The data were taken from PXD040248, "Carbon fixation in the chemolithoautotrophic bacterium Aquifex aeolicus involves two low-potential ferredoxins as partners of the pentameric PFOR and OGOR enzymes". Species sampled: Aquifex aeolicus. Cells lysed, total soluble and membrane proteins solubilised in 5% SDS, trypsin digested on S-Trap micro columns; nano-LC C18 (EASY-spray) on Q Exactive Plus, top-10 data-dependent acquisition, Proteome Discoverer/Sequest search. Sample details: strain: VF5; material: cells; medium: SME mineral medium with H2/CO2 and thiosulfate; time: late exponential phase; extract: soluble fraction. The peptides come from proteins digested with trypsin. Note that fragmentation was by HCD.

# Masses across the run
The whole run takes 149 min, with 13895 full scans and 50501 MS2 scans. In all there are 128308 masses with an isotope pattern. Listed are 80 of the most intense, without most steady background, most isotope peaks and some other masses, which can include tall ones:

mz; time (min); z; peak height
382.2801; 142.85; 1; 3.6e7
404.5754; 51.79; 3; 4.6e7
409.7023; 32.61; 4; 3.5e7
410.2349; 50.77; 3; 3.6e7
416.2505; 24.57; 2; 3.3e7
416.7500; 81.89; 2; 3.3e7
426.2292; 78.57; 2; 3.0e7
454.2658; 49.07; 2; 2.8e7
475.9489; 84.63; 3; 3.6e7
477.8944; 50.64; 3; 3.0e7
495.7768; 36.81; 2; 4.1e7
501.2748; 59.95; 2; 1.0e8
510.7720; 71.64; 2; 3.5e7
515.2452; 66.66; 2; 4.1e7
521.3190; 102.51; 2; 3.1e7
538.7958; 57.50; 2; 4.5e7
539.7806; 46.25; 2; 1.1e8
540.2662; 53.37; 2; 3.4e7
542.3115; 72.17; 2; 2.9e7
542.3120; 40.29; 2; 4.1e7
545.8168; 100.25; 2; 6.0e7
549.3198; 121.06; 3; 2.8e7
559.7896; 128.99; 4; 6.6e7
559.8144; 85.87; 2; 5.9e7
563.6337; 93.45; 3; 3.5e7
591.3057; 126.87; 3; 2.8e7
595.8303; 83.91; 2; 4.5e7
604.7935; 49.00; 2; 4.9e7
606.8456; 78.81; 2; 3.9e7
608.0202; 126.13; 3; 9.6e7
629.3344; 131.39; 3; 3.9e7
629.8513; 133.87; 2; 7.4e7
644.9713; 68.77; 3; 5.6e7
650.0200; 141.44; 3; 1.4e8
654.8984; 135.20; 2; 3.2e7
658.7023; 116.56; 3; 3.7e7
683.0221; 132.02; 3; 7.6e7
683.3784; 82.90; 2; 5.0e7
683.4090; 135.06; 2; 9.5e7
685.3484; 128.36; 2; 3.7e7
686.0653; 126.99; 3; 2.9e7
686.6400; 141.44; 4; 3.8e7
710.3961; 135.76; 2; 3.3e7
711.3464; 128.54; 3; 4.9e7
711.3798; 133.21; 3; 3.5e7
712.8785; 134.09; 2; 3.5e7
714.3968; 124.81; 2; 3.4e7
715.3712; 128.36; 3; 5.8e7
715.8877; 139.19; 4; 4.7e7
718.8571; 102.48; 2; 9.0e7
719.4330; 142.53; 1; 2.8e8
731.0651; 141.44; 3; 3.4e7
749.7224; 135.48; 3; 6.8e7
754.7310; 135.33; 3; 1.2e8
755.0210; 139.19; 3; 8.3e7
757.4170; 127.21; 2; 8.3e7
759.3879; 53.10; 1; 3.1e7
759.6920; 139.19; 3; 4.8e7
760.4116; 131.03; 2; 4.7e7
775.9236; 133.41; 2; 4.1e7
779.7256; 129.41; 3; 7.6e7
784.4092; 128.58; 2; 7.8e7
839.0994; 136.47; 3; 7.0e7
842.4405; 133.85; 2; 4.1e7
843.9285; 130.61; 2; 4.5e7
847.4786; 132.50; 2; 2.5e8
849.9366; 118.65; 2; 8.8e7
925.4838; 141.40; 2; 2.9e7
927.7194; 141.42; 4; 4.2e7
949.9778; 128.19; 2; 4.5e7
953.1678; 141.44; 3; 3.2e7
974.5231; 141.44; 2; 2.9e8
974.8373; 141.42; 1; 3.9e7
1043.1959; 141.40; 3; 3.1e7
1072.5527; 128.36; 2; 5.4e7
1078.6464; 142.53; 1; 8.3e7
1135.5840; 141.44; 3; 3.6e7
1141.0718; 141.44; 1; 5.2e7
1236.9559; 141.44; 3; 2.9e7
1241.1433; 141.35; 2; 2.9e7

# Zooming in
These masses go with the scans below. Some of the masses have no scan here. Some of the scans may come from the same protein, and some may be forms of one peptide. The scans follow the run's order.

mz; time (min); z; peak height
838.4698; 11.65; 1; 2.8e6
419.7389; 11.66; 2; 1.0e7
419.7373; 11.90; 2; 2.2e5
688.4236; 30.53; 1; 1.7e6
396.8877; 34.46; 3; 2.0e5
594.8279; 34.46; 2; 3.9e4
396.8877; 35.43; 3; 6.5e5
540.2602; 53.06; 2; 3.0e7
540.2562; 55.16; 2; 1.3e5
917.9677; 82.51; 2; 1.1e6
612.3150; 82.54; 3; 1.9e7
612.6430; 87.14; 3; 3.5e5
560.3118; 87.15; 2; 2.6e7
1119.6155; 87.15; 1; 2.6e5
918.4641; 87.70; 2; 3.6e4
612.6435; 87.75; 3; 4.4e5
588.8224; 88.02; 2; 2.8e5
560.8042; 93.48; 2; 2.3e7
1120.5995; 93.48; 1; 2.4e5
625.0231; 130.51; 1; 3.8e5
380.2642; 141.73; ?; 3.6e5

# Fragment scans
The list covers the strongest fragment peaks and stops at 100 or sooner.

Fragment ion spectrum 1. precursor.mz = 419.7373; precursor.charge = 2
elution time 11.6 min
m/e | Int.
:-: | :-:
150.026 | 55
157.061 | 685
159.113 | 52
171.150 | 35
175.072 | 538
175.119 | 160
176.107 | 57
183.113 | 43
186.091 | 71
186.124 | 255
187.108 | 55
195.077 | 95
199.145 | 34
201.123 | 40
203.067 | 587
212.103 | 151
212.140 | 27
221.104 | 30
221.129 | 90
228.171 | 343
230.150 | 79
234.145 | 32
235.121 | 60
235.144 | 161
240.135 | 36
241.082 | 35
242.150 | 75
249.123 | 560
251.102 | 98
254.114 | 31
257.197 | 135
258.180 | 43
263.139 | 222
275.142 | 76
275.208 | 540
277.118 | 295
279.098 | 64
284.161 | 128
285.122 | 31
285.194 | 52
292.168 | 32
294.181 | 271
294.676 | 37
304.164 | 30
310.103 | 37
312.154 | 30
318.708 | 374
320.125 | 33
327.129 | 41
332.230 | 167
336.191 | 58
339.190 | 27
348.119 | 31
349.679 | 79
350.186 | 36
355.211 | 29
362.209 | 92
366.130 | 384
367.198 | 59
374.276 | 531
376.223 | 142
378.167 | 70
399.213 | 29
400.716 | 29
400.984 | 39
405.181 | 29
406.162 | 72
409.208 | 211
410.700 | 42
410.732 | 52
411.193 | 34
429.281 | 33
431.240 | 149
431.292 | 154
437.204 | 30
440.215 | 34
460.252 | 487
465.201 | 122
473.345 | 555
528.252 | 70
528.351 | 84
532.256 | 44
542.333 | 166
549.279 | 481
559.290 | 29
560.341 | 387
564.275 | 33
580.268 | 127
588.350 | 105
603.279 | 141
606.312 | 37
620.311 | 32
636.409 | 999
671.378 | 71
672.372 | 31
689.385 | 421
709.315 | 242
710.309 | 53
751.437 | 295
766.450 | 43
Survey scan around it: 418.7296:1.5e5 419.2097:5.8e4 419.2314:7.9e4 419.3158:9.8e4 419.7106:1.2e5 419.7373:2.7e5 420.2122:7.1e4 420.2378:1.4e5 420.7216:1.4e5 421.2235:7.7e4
ID: SDYVVKK
Probability: 99%
Source protein: Pyruvate carboxylase c-terminal domain (pycA, O67484)
Explained peaks:
* 636.409 = y5
* 203.067 = b2
* 473.345 = y4
* 275.208 = y2
* 175.072 = a2
* 374.276 = y3
* 366.130 = b3
* 318.708 = y5²⁺
* 751.437 = y6
* 376.223 = y6²⁺
* 257.197 = y2-H2O
* 465.201 = b4
* 362.209 = int(YVV)
* 378.167 = int(DYV)
* 410.732 = p-H2O²⁺
* 258.180 = y2-NH3
* 348.119 = b3-H2O
* 437.204 = a4

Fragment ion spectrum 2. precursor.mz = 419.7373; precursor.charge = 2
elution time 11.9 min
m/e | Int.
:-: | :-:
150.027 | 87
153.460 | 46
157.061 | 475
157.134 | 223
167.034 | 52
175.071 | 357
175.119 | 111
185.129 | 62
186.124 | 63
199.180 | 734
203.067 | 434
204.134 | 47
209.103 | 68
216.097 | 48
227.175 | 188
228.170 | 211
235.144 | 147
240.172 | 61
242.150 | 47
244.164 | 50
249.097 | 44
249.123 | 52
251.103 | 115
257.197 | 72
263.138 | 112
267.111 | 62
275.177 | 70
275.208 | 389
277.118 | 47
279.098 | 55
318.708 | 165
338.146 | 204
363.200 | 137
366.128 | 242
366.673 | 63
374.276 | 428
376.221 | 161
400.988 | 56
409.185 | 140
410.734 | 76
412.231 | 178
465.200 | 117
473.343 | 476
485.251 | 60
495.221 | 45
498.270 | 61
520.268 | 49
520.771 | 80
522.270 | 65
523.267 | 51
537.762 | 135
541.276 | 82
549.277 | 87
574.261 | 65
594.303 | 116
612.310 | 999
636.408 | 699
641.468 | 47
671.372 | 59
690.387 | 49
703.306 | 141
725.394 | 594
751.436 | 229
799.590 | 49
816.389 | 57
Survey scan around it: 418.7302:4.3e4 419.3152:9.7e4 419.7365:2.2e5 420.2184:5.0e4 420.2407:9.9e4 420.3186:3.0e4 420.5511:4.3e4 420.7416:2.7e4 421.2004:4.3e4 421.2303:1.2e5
Same precursor as scan 1 and at about the same time. Shared peaks include that scan's b4, y2, y3, y4, y5, y5²⁺, y6 and y6²⁺.
ID: SDYVVKK
Probability: 99%
Source protein: Pyruvate carboxylase c-terminal domain (pycA, O67484)
Explained peaks:
* 636.408 = y5
* 473.343 = y4
* 203.067 = b2
* 374.276 = y3
* 275.208 = y2
* 175.071 = a2
* 366.128 = b3
* 751.436 = y6
* 318.708 = y5²⁺
* 376.221 = y6²⁺
* 465.200 = b4
* 410.734 = p-H2O²⁺
* 257.197 = y2-H2O

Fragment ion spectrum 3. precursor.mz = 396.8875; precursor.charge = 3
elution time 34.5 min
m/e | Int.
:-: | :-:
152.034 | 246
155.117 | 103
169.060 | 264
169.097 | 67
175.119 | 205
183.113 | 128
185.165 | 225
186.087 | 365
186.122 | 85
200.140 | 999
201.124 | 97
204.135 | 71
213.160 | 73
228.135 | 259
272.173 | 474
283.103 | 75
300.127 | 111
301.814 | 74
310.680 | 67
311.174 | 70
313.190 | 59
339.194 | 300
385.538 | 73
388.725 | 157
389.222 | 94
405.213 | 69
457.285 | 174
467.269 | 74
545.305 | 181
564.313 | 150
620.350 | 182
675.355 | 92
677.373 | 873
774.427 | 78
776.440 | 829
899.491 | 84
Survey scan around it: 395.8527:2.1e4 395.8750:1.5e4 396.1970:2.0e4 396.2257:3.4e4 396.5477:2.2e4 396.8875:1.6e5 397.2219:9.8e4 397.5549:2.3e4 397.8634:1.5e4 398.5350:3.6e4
ID: GQNIVGYK[Carbamidomethyl]PR
Probability: 90%
Source protein: Pyruvate carboxylase c-terminal domain (pycA, O67484)
Explained peaks:
* 200.140 = int(NI-CO)
* 677.373 = y5
* 776.440 = y6
* 272.173 = y2
* 186.087 = b2
* 339.194 = y5²⁺
* 169.060 = b2-NH3
* 228.135 = int(NI)
* 185.165 = int(IV-CO)
* 175.119 = y1
* 620.350 = y4
* 457.285 = y3
* 388.725 = y6²⁺
* 300.127 = b3
* 283.103 = b3-NH3
* 213.160 = int(IV)
* 310.680 = y4²⁺

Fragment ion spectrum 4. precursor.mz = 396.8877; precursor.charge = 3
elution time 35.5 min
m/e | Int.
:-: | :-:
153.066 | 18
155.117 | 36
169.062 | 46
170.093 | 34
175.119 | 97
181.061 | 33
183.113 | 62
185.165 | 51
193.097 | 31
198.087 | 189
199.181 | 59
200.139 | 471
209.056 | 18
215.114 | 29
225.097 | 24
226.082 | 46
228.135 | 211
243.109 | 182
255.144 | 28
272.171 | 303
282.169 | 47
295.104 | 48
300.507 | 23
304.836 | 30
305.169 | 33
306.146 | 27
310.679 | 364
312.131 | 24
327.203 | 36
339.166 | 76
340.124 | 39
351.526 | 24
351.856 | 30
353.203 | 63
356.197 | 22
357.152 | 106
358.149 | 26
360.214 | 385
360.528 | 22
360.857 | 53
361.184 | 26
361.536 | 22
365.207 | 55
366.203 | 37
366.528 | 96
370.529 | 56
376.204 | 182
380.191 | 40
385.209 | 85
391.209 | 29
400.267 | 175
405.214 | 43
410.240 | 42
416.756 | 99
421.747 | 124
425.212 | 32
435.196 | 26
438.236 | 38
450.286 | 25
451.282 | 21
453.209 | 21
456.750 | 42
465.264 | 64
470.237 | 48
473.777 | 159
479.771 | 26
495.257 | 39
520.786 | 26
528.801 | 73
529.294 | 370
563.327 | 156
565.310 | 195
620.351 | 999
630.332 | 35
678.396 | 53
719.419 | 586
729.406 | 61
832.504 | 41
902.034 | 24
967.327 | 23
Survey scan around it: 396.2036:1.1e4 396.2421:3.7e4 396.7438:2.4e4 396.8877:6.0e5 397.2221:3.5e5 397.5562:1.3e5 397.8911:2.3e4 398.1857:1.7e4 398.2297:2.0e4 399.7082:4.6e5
ID: [Carbamidomethyl]-GQNIVGYKPR
Probability: 45%
Source protein: Pyruvate carboxylase c-terminal domain (pycA, O67484), if the peptide is right
Explained peaks:
* 620.351 = y5
* 719.419 = y6
* 200.139 = int(NI-CO)
* 360.214 = y6²⁺
* 529.294 = y9-NH3²⁺
* 310.679 = y5²⁺
* 272.171 = y2
* 228.135 = int(NI)
* 243.109 = b2
* 400.267 = y3
* 473.777 = y8²⁺
* 563.327 = y4
* 357.152 = b3
* 416.756 = y7²⁺
* 175.119 = y1
* 465.264 = y8-NH3²⁺
* 470.237 = b4
* 282.169 = y4²⁺
* 226.082 = b2-NH3
* 832.504 = y7
* 340.124 = b3-NH3
* 327.203 = int(NIV)
* 215.114 = a2
* 391.209 = p-NH3³⁺
* 255.144 = y2-NH3
* 225.097 = b2-H2O
* 453.209 = b4-NH3

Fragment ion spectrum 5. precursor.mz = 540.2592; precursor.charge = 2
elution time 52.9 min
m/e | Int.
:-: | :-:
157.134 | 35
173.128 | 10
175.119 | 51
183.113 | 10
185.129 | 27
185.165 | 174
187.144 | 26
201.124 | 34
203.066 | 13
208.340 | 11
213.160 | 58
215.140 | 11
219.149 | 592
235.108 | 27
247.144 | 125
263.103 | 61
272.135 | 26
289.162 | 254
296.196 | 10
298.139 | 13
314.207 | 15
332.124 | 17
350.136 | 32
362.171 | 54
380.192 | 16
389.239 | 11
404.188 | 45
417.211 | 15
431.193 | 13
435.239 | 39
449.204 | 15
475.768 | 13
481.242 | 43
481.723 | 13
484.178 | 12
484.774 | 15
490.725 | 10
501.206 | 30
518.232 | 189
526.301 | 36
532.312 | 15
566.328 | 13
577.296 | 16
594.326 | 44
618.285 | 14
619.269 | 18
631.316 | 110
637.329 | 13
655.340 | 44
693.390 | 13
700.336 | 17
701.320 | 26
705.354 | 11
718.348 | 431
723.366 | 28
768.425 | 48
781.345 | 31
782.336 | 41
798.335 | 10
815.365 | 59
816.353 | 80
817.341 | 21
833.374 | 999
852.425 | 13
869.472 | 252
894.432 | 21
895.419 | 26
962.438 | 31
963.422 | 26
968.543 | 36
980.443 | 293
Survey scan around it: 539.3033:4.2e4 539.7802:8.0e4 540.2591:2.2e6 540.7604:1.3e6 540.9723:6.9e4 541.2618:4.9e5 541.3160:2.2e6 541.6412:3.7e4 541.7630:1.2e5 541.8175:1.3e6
ID: VFDSLNDNR
Probability: 99%
Source protein: Pyruvate carboxylase c-terminal domain (pycA, O67484)
Explained peaks:
* 833.374 = y7
* 219.149 = a2
* 718.348 = y6
* 980.443 = y8
* 289.162 = y2
* 518.232 = y4
* 247.144 = b2
* 631.316 = y5
* 816.353 = y7-NH3
* 263.103 = int(FD)
* 815.365 = y7-H2O
* 362.171 = b3
* 175.119 = y1
* 404.188 = y3
* 201.124 = int(SL)
* 350.136 = int(FDS)
* 962.438 = y8-H2O
* 501.206 = y4-NH3
* 235.108 = int(FD-CO)
* 963.422 = y8-NH3
* 701.320 = y6-NH3
* 272.135 = y2-NH3
* 332.124 = int(FDS-H2O)
* 700.336 = y6-H2O
* 449.204 = b4
* 481.723 = y8-H2O²⁺
* 431.193 = b4-H2O
* 203.066 = int(DS)
* 490.725 = y8²⁺
* 183.113 = int(SL-H2O)
* 173.128 = int(SL-CO)

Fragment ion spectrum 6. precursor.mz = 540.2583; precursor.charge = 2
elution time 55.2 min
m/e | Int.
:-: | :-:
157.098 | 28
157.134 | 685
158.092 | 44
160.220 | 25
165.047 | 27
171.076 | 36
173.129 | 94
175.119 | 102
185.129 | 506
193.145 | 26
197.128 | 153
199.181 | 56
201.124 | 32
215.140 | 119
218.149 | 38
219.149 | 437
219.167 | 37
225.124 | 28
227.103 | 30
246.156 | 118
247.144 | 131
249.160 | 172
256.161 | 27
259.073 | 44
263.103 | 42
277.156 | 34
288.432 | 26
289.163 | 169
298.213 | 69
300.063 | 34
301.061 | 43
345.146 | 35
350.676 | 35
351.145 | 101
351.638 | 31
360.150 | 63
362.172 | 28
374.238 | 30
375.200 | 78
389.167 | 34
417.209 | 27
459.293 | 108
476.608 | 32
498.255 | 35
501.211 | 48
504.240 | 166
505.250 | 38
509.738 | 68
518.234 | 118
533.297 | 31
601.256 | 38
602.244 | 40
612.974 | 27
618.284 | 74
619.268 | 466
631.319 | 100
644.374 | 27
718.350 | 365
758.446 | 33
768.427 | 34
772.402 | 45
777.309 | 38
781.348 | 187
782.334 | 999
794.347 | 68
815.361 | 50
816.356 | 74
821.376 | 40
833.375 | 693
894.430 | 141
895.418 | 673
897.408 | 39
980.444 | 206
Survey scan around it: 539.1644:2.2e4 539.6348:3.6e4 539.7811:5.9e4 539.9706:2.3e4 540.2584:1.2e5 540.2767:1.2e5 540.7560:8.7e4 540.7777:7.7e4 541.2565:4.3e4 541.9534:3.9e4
Same precursor as scan 5, but 2 min later. Recurring here: that scan's b3, y1, y2, y4, y5, y6, y7 and y8.
ID: VFDSLNDNR
Probability: 99%
Source protein: Pyruvate carboxylase c-terminal domain (pycA, O67484)
Explained peaks:
* 833.375 = y7
* 219.149 = a2
* 718.350 = y6
* 980.444 = y8
* 289.163 = y2
* 247.144 = b2
* 518.234 = y4
* 175.119 = y1
* 631.319 = y5
* 816.356 = y7-NH3
* 815.361 = y7-H2O
* 501.211 = y4-NH3
* 158.092 = y1-NH3
* 350.676 = y6-H2O²⁺
* 362.172 = b3

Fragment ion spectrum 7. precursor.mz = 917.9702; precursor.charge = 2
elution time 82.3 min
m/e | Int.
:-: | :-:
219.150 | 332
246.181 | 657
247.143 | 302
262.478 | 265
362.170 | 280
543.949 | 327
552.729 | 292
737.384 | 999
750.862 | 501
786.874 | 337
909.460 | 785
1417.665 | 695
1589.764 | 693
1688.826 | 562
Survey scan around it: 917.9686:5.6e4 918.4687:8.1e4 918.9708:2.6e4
ID: VFDSLNDNRNIETAVK
Probability: 90%
Source protein: Pyruvate carboxylase c-terminal domain (pycA, O67484)
Explained peaks:
* 737.384 = y13²⁺
* 909.460 = p-NH3²⁺
* 1417.665 = b12
* 1589.764 = b14
* 246.181 = y2
* 1688.826 = b15
* 750.862 = b13-H2O²⁺
* 219.150 = a2
* 247.143 = b2
* 362.170 = b3

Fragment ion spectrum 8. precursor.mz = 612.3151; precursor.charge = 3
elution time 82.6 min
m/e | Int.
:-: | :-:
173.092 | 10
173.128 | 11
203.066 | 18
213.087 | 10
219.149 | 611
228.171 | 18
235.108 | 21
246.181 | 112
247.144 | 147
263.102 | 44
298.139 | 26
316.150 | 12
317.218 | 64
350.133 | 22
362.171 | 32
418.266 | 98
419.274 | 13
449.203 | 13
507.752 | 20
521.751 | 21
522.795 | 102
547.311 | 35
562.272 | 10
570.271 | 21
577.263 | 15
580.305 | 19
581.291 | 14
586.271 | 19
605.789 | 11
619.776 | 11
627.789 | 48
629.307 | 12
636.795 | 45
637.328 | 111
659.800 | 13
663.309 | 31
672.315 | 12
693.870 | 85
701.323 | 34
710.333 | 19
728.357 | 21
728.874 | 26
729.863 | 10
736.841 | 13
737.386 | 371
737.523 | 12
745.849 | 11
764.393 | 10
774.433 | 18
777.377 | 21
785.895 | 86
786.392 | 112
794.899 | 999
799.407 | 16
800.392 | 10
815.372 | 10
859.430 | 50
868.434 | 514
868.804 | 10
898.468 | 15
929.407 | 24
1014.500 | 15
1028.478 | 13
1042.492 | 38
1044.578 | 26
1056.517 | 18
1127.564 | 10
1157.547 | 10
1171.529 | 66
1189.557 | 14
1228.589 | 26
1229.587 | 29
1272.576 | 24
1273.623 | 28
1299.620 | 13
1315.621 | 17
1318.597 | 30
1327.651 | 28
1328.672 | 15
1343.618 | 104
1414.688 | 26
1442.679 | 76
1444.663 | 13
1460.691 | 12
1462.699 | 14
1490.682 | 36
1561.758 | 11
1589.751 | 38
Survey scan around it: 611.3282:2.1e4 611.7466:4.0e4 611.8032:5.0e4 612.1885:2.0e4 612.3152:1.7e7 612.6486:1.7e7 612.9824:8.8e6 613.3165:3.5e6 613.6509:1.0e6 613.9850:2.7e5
Same neutral mass as scan 7, in a different charge state and at about the same time. Recurring here: scan 7's b2, b3, b14, y2 and y13²⁺.
ID: VFDSLNDNRNIETAVK
Probability: 99%
Source protein: Pyruvate carboxylase c-terminal domain (pycA, O67484)
Explained peaks:
* 794.899 = y14²⁺
* 219.149 = a2
* 868.434 = y15²⁺
* 737.386 = y13²⁺
* 247.144 = b2
* 786.392 = y14-H2O²⁺ M+1
* 246.181 = y2
* 637.328 = y11²⁺
* 522.795 = y9²⁺
* 418.266 = y4
* 785.895 = y14-H2O²⁺
* 693.870 = y12²⁺
* 317.218 = y3
* 859.430 = y15-H2O²⁺
* 263.102 = int(FD)
* 1589.751 = b14
* 547.311 = y5
* 362.171 = b3
* 728.874 = y13-NH3²⁺
* 298.139 = int(DSL-H2O)
* 1044.578 = y9
* 350.133 = int(FDS)
* 235.108 = int(FD-CO)
* 580.305 = y10²⁺
* 203.066 = int(DS)
* 228.171 = y2-H2O
* 774.433 = y7
* 449.203 = b4
* 316.150 = int(DSL)
* 1561.758 = a14
* 173.092 = int(TA)

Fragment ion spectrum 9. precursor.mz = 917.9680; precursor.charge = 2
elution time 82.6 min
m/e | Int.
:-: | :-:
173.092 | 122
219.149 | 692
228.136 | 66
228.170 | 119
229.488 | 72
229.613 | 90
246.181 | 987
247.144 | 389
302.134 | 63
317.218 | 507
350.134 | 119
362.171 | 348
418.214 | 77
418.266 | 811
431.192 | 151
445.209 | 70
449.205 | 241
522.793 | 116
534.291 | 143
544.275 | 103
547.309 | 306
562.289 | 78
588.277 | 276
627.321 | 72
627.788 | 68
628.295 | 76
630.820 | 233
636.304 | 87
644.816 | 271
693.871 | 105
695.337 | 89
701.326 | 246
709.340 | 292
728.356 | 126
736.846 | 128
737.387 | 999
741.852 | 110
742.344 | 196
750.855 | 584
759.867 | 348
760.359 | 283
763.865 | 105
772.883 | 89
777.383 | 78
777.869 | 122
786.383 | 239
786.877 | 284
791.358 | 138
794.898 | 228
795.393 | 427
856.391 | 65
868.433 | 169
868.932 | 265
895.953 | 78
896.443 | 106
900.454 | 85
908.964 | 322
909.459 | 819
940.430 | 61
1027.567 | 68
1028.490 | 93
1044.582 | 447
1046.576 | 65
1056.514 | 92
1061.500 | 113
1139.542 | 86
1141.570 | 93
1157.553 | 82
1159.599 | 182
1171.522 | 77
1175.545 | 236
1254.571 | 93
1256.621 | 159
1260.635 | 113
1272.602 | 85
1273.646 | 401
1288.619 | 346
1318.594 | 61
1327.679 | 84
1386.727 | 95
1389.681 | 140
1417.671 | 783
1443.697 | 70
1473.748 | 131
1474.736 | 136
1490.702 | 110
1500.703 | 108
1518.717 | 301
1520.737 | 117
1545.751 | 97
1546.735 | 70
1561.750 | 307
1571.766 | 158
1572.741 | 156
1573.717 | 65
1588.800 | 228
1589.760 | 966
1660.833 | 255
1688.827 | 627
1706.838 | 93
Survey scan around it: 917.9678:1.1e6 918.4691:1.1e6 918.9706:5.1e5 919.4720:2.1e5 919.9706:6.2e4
The same neutral mass as scan 8, in a different charge state and at about the same time. The peaks in common include that scan's y4, y5, y9, y9²⁺, y12²⁺, y13²⁺, y14²⁺ and y15²⁺.
ID: VFDSLNDNRNIETAVK
Probability: 99%
Source protein: Pyruvate carboxylase c-terminal domain (pycA, O67484)
Explained peaks:
* 737.387 = y13²⁺
* 246.181 = y2
* 1589.760 = b14
* 909.459 = p-NH3²⁺
* 418.266 = y4
* 1417.671 = b12
* 219.149 = a2
* 1688.827 = b15
* 750.855 = b13-H2O²⁺
* 317.218 = y3
* 1044.582 = y9
* 795.393 = y14²⁺ M+1
* 1273.646 = y11
* 247.144 = b2
* 362.171 = b3
* 759.867 = b13²⁺
* 1288.619 = b11
* 908.964 = p-H2O²⁺
* 1561.750 = a14
* 547.309 = y5
* 1518.717 = b13
* 709.340 = b12²⁺
* 786.877 = b14-NH3²⁺
* 588.277 = b10²⁺
* 644.816 = b11²⁺
* 868.932 = y15²⁺ M+1
* 1660.833 = a15
* 449.205 = b4
* 786.383 = b14-H2O²⁺
* 1175.545 = b10
* 794.898 = y14²⁺
* 1588.800 = y14
* 1159.599 = y10
* 868.433 = y15²⁺
* 1256.621 = y11-NH3
* 1572.741 = b14-NH3
* 431.192 = b4-H2O
* 534.291 = a5
* 1389.681 = a12
* 791.358 = b7
* 1473.748 = y13
* 173.092 = int(TA)
* 350.134 = int(FDS)
* 228.170 = y2-H2O
* 522.793 = y9²⁺
* 1061.500 = b9
* 1260.635 = a11
* 1500.703 = b13-H2O
* 693.871 = y12²⁺
* 544.275 = b5-H2O
* 1386.727 = y12
* 636.304 = b11-NH3²⁺
* 562.289 = b5
* 228.136 = int(LN)
* 302.134 = int(ETA)

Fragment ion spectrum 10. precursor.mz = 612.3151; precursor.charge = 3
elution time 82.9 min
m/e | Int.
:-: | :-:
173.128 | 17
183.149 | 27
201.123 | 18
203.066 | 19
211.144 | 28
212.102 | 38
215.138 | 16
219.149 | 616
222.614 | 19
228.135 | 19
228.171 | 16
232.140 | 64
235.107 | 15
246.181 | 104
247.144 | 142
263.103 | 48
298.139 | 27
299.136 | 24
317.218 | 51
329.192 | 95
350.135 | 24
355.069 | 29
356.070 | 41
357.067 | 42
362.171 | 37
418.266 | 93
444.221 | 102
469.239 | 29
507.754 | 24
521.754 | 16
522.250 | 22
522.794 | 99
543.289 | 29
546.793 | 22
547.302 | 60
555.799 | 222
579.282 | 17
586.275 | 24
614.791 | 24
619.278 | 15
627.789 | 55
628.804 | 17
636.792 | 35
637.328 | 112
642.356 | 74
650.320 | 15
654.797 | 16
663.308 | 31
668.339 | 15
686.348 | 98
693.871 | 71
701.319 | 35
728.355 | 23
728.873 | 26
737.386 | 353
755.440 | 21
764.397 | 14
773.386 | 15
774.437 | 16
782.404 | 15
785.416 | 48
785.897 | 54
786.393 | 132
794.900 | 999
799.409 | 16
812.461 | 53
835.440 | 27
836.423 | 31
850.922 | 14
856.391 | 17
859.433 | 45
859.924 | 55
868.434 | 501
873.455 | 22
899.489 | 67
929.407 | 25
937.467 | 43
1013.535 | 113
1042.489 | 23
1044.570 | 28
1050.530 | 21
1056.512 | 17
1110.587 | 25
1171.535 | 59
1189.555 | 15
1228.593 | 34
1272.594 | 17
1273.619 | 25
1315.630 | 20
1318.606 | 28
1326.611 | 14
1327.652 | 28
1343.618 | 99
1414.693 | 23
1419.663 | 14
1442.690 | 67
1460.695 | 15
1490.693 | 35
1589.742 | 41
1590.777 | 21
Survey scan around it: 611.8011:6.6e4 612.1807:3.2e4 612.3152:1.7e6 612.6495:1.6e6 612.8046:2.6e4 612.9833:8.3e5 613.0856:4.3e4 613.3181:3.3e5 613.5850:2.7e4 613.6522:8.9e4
Same precursor as scan 8 and at about the same time. Shared peaks include scan 8's y7, y9, y9²⁺, y11²⁺, y12²⁺, y13²⁺, y14²⁺ and y15²⁺.
ID: VFDSLNDNRNIETAVK
Probability: 99%
Source protein: Pyruvate carboxylase c-terminal domain (pycA, O67484)
Explained peaks:
* 794.900 = y14²⁺
* 219.149 = a2
* 868.434 = y15²⁺
* 737.386 = y13²⁺
* 247.144 = b2
* 786.393 = y14-NH3²⁺
* 637.328 = y11²⁺
* 246.181 = y2
* 522.794 = y9²⁺
* 418.266 = y4
* 693.871 = y12²⁺
* 859.924 = y15-NH3²⁺
* 785.897 = y14-H2O²⁺
* 317.218 = y3
* 263.103 = int(FD)
* 859.433 = y15-H2O²⁺
* 1589.742 = b14
* 362.171 = b3
* 1044.570 = y9
* 728.873 = y13-NH3²⁺
* 350.135 = int(FDS)
* 522.250 = b9-H2O²⁺
* 203.066 = int(DS)
* 201.123 = y4-NH3²⁺
* 228.171 = y2-H2O
* 774.437 = y7
* 235.107 = int(FD-CO)
Probable second peptide in the scan: GGITQHIGASQVELPDGR, charge 3, m/z 612.32; its peaks: b3 228.135, y2 232.140, y4 444.221, y6 686.348, y7 785.416, b9 835.440, b11 1050.530

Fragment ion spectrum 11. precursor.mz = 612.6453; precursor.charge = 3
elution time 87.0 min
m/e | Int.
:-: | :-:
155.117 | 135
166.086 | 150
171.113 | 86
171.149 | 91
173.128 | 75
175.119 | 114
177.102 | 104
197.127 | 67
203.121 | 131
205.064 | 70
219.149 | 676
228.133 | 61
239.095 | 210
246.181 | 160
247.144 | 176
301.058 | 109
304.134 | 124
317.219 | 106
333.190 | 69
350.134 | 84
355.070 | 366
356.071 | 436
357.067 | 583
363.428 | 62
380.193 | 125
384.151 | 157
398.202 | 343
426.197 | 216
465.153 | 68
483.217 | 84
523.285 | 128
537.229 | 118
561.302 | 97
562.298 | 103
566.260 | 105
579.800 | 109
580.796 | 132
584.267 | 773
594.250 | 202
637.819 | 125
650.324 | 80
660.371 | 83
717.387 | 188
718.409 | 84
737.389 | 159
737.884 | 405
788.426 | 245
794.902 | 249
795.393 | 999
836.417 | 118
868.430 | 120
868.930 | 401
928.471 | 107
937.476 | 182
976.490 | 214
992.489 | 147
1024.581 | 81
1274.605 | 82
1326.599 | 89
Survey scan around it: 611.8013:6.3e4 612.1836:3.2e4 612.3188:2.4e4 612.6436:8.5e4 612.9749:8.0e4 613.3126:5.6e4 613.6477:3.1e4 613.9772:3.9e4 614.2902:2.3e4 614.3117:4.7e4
Against scan 7, this peptide measures about 0.99 Da heavier. Shared peaks include that scan's b2 and y2. Shifted by that mass, divided by the ion's charge: scan 7's y13²⁺ to 737.884.
ID: VFDSLNDNRN[Deamidated]IETAVK
Probability: 60%
Not ruled out: VFDSLNDN[Deamidated]RNIETAVK [35%]
Source protein: Pyruvate carboxylase c-terminal domain (pycA, O67484)
Explained peaks under the best match:
* 795.393 = y14²⁺
* 219.149 = a2
* 737.884 = y13²⁺
* 868.930 = y15²⁺
* 247.144 = b2
* 246.181 = y2
* 580.796 = y10²⁺
* 523.285 = y9²⁺
* 637.819 = y11²⁺
* 836.417 = b15-H2O²⁺
* 317.219 = y3
* 562.298 = b5
* 350.134 = int(FDS)

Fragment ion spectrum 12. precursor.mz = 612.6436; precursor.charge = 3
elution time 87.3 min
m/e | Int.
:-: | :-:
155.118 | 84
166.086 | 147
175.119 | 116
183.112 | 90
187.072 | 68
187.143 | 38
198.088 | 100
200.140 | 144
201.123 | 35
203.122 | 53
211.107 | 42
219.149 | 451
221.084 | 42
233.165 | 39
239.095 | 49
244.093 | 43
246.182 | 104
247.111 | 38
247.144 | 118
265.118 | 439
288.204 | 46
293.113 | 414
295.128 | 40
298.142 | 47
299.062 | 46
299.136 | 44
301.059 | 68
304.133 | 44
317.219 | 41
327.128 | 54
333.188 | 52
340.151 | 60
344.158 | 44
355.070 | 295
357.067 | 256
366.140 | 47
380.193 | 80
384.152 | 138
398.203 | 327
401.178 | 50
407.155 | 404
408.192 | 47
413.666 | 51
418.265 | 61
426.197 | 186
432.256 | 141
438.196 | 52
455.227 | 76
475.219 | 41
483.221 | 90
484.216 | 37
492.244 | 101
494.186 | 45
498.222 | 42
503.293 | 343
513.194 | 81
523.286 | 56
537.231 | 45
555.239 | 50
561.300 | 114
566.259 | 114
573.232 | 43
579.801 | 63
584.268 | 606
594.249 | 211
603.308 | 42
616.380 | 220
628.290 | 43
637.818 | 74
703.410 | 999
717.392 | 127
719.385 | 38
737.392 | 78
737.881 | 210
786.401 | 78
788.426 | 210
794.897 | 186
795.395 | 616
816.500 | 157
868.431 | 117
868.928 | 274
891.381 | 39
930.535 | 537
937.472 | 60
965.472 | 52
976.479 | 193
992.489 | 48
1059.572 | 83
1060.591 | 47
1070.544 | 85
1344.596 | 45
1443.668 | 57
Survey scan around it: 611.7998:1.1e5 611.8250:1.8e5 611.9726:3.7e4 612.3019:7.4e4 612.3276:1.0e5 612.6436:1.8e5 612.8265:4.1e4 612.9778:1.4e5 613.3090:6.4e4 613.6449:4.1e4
Against scan 7, the neutral mass is about 0.98 Da heavier. Recurring here: scan 7's b2 and y2. Shifted by that mass, divided by the ion's charge: scan 7's y13²⁺ to 737.881.
ID: VFDSLNDN[Deamidated]RNIETAVK
Probability: 50%
Not ruled out: VFDSLNDNRN[Deamidated]IETAVK [40%]
Source protein: Pyruvate carboxylase c-terminal domain (pycA, O67484)
Explained peaks under the best match:
* 795.395 = y14²⁺
* 930.535 = y8
* 219.149 = a2
* 868.928 = y15²⁺
* 737.881 = y13²⁺
* 247.144 = b2
* 246.182 = y2
* 637.818 = y11²⁺
* 418.265 = y4
* 523.286 = y9²⁺
* 344.158 = b3-H2O
* 317.219 = y3
* 201.123 = y4-NH3²⁺

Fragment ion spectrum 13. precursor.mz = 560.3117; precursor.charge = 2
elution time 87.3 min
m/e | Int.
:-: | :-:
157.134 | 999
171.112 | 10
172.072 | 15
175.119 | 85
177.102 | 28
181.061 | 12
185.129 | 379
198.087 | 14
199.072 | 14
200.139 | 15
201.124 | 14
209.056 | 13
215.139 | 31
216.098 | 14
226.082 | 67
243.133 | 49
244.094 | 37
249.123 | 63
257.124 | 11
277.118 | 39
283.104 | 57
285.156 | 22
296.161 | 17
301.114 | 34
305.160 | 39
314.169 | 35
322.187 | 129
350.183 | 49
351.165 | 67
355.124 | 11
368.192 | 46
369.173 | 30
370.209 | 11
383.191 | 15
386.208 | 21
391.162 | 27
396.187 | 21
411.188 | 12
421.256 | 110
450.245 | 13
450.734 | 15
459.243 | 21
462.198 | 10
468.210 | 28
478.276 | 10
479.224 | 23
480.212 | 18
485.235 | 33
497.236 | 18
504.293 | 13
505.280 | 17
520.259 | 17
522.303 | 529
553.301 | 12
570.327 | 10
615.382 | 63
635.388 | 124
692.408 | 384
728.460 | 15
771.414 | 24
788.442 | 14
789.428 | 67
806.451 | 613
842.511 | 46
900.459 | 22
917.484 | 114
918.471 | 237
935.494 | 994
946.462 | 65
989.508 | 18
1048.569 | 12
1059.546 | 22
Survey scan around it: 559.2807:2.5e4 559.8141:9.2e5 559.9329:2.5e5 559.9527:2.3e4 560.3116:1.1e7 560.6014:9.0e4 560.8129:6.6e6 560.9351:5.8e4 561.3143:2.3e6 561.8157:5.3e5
ID: AIENGITVFR
Probability: 99%
Source protein: Pyruvate carboxylase c-terminal domain (pycA, O67484)
Explained peaks:
* 157.134 = a2
* 935.494 = y8
* 806.451 = y7
* 522.303 = y4
* 692.408 = y6
* 185.129 = b2
* 918.471 = y8-NH3
* 322.187 = y2
* 635.388 = y5
* 917.484 = y8-H2O
* 421.256 = y3
* 175.119 = y1
* 226.082 = int(EN-H2O)
* 789.428 = y7-NH3
* 283.104 = int(ENG-H2O)
* 243.133 = int(IE)
* 305.160 = y2-NH3
* 244.094 = int(EN)
* 314.169 = b3
* 301.114 = int(ENG)
* 485.235 = b5
* 215.139 = int(IT)
* 468.210 = b5-NH3
* 285.156 = int(NGI)
* 459.243 = y8-H2O²⁺
* 505.280 = y4-NH3
* 296.161 = b3-H2O
* 172.072 = int(NG)
* 201.124 = int(TV)
* 788.442 = y7-H2O
* 216.098 = int(EN-CO)
* 504.293 = y4-H2O
* 411.188 = b4-NH3
* 1048.569 = y9
* 171.112 = int(GI)

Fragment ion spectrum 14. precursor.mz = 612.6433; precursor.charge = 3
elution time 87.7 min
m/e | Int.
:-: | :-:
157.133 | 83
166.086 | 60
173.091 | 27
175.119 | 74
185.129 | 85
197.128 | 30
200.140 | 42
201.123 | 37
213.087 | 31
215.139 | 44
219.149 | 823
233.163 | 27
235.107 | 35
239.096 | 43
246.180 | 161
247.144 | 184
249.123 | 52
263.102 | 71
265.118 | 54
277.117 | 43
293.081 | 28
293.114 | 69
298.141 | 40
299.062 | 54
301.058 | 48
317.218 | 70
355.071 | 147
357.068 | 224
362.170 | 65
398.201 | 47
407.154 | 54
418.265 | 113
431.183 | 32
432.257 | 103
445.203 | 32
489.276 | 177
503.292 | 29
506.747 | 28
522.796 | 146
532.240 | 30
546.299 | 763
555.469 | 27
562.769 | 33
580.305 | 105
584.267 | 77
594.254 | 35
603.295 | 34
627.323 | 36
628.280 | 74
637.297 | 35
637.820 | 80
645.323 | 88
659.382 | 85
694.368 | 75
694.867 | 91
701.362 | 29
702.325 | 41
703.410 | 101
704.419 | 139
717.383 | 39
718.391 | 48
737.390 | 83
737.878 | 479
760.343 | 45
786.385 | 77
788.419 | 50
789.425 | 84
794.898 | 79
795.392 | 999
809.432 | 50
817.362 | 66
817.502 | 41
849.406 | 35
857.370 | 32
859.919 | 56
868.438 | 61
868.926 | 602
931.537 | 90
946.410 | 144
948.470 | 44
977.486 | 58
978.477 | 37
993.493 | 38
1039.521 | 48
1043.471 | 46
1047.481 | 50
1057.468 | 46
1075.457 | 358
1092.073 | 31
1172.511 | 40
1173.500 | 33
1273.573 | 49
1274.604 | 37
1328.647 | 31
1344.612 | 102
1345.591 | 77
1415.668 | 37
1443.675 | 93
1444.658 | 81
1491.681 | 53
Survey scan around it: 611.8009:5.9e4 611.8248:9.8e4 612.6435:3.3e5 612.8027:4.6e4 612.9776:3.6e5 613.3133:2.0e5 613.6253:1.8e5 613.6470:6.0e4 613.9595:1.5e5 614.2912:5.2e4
Compared with scan 7, this peptide measures about 0.98 Da heavier. Shared peaks include scan 7's b2, b3 and y2. Shifted by that mass, divided by the ion's charge: scan 7's y13²⁺ to 737.878.
ID: VFDSLN[Deamidated]DNRNIETAVK
Probability: 98%
Source protein: Pyruvate carboxylase c-terminal domain (pycA, O67484)
Explained peaks:
* 795.392 = y14²⁺
* 219.149 = a2
* 868.926 = y15²⁺
* 737.878 = y13²⁺
* 247.144 = b2
* 246.180 = y2
* 522.796 = y9²⁺
* 418.265 = y4
* 580.305 = y10²⁺
* 694.867 = y12²⁺ M+1
* 637.820 = y11²⁺
* 786.385 = y14-H2O²⁺
* 694.368 = y12²⁺
* 263.102 = int(FD)
* 317.218 = y3
* 362.170 = b3
* 859.919 = y15-H2O²⁺
* 201.123 = y4-NH3²⁺
* 235.107 = int(FD-CO)
* 173.091 = int(TA)

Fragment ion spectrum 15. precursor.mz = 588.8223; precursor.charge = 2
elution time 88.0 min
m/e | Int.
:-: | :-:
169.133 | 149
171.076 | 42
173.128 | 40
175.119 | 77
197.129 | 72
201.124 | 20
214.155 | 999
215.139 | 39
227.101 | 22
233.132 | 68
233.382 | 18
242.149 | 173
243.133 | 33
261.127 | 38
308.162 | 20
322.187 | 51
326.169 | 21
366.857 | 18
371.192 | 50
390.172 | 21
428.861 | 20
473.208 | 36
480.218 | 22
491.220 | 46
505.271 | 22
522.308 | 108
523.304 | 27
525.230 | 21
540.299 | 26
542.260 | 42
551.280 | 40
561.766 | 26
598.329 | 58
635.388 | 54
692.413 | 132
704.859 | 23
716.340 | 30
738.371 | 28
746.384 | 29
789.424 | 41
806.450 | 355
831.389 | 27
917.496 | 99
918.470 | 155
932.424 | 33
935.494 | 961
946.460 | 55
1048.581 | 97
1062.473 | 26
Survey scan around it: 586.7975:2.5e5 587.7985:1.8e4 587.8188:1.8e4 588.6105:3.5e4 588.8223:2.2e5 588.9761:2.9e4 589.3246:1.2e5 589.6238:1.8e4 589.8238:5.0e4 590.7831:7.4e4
Relative to scan 13, the neutral mass is about 57.02 Da heavier. The peaks in common include that scan's y1, y2, y4, y5, y6, y7, y8 and y9. Shifted by that mass: that scan's b2 to 242.149, b3 to 371.192, b5 to 542.260.
ID: [Carbamidomethyl]-AIENGITVFR
Probability: 80%
Source protein: Pyruvate carboxylase c-terminal domain (pycA, O67484), if the peptide is right
Explained peaks:
* 214.155 = a2
* 935.494 = y8
* 806.450 = y7
* 242.149 = b2
* 918.470 = y8-NH3
* 692.413 = y6
* 522.308 = y4
* 1048.581 = y9
* 175.119 = y1
* 197.129 = int(IT-H2O)
* 635.388 = y5
* 322.187 = y2
* 371.192 = b3
* 542.260 = b5
* 789.424 = y7-NH3
* 173.128 = int(TV-CO)
* 215.139 = int(IT)
* 243.133 = int(IE)
* 738.371 = b7-H2O
* 505.271 = y4-NH3
* 525.230 = b5-NH3
* 201.124 = int(TV)

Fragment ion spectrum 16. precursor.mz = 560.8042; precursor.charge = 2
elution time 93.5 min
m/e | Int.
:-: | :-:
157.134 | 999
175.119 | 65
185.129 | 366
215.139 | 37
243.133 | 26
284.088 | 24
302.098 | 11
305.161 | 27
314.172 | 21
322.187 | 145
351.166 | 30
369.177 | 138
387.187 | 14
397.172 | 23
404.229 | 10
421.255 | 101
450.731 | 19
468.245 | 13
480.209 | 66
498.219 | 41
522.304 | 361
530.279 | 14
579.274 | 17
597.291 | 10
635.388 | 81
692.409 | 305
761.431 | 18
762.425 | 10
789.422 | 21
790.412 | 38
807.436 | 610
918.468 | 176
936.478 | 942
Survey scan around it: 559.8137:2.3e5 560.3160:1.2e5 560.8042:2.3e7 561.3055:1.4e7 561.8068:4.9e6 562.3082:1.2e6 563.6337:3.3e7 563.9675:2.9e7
Relative to scan 13, the neutral mass is about 0.99 Da heavier. Shared peaks include that scan's b2, b3, y1, y2, y3, y4, y5 and y6. Moved by the same mass: scan 13's y7 to 807.436, y8 to 936.478.
ID: AIEN[Deamidated]GITVFR
Probability: 99%
Source protein: Pyruvate carboxylase c-terminal domain (pycA, O67484)
Explained peaks:
* 157.134 = a2
* 936.478 = y8
* 807.436 = y7
* 185.129 = b2
* 522.304 = y4
* 692.409 = y6
* 918.468 = y8-H2O
* 322.187 = y2
* 421.255 = y3
* 635.388 = y5
* 175.119 = y1
* 790.412 = y7-NH3
* 215.139 = int(IT)
* 305.161 = y2-NH3
* 243.133 = int(IE)
* 284.088 = int(EN[Deamidated]G-H2O)
* 789.422 = y7-H2O
* 314.172 = b3
* 387.187 = int(N[Deamidated]GIT)
* 302.098 = int(EN[Deamidated]G)

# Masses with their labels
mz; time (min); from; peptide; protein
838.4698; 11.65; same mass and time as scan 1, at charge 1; SDYVVKK; pycA
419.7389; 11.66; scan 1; SDYVVKK; pycA
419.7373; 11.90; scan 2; SDYVVKK; pycA
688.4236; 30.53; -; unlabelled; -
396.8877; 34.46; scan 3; GQNIVGYK[Carbamidomethyl]PR; pycA
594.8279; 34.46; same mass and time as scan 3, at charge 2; GQNIVGYK[Carbamidomethyl]PR; pycA
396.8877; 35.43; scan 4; [Carbamidomethyl]-GQNIVGYKPR (only a guess); pycA, if the peptide is right
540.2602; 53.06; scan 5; VFDSLNDNR; pycA
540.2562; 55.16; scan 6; VFDSLNDNR; pycA
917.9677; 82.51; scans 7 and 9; VFDSLNDNRNIETAVK; pycA
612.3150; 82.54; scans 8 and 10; VFDSLNDNRNIETAVK; pycA
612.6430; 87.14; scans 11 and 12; VFDSLNDNRN[Deamidated]IETAVK (site uncertain); pycA
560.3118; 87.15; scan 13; AIENGITVFR; pycA
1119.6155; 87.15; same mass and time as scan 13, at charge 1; AIENGITVFR; pycA
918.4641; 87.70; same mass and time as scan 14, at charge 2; VFDSLN[Deamidated]DNRNIETAVK; pycA
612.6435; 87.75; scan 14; VFDSLN[Deamidated]DNRNIETAVK; pycA
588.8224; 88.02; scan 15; [Carbamidomethyl]-AIENGITVFR (uncertain); pycA, if the peptide is right
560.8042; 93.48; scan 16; AIEN[Deamidated]GITVFR; pycA
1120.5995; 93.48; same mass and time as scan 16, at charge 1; AIEN[Deamidated]GITVFR; pycA
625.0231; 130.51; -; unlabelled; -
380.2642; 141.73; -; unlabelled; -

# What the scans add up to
- Scans 1, 2, 3, 5, 6, 7, 8, 9, 10, 11, 12, 13, 14 and 16: 5 peptides of Pyruvate carboxylase c-terminal domain (pycA, O67484). These scans cover residues 107-123 and 128-153 of its 655 residues. Scans 4 and 15 may belong here too.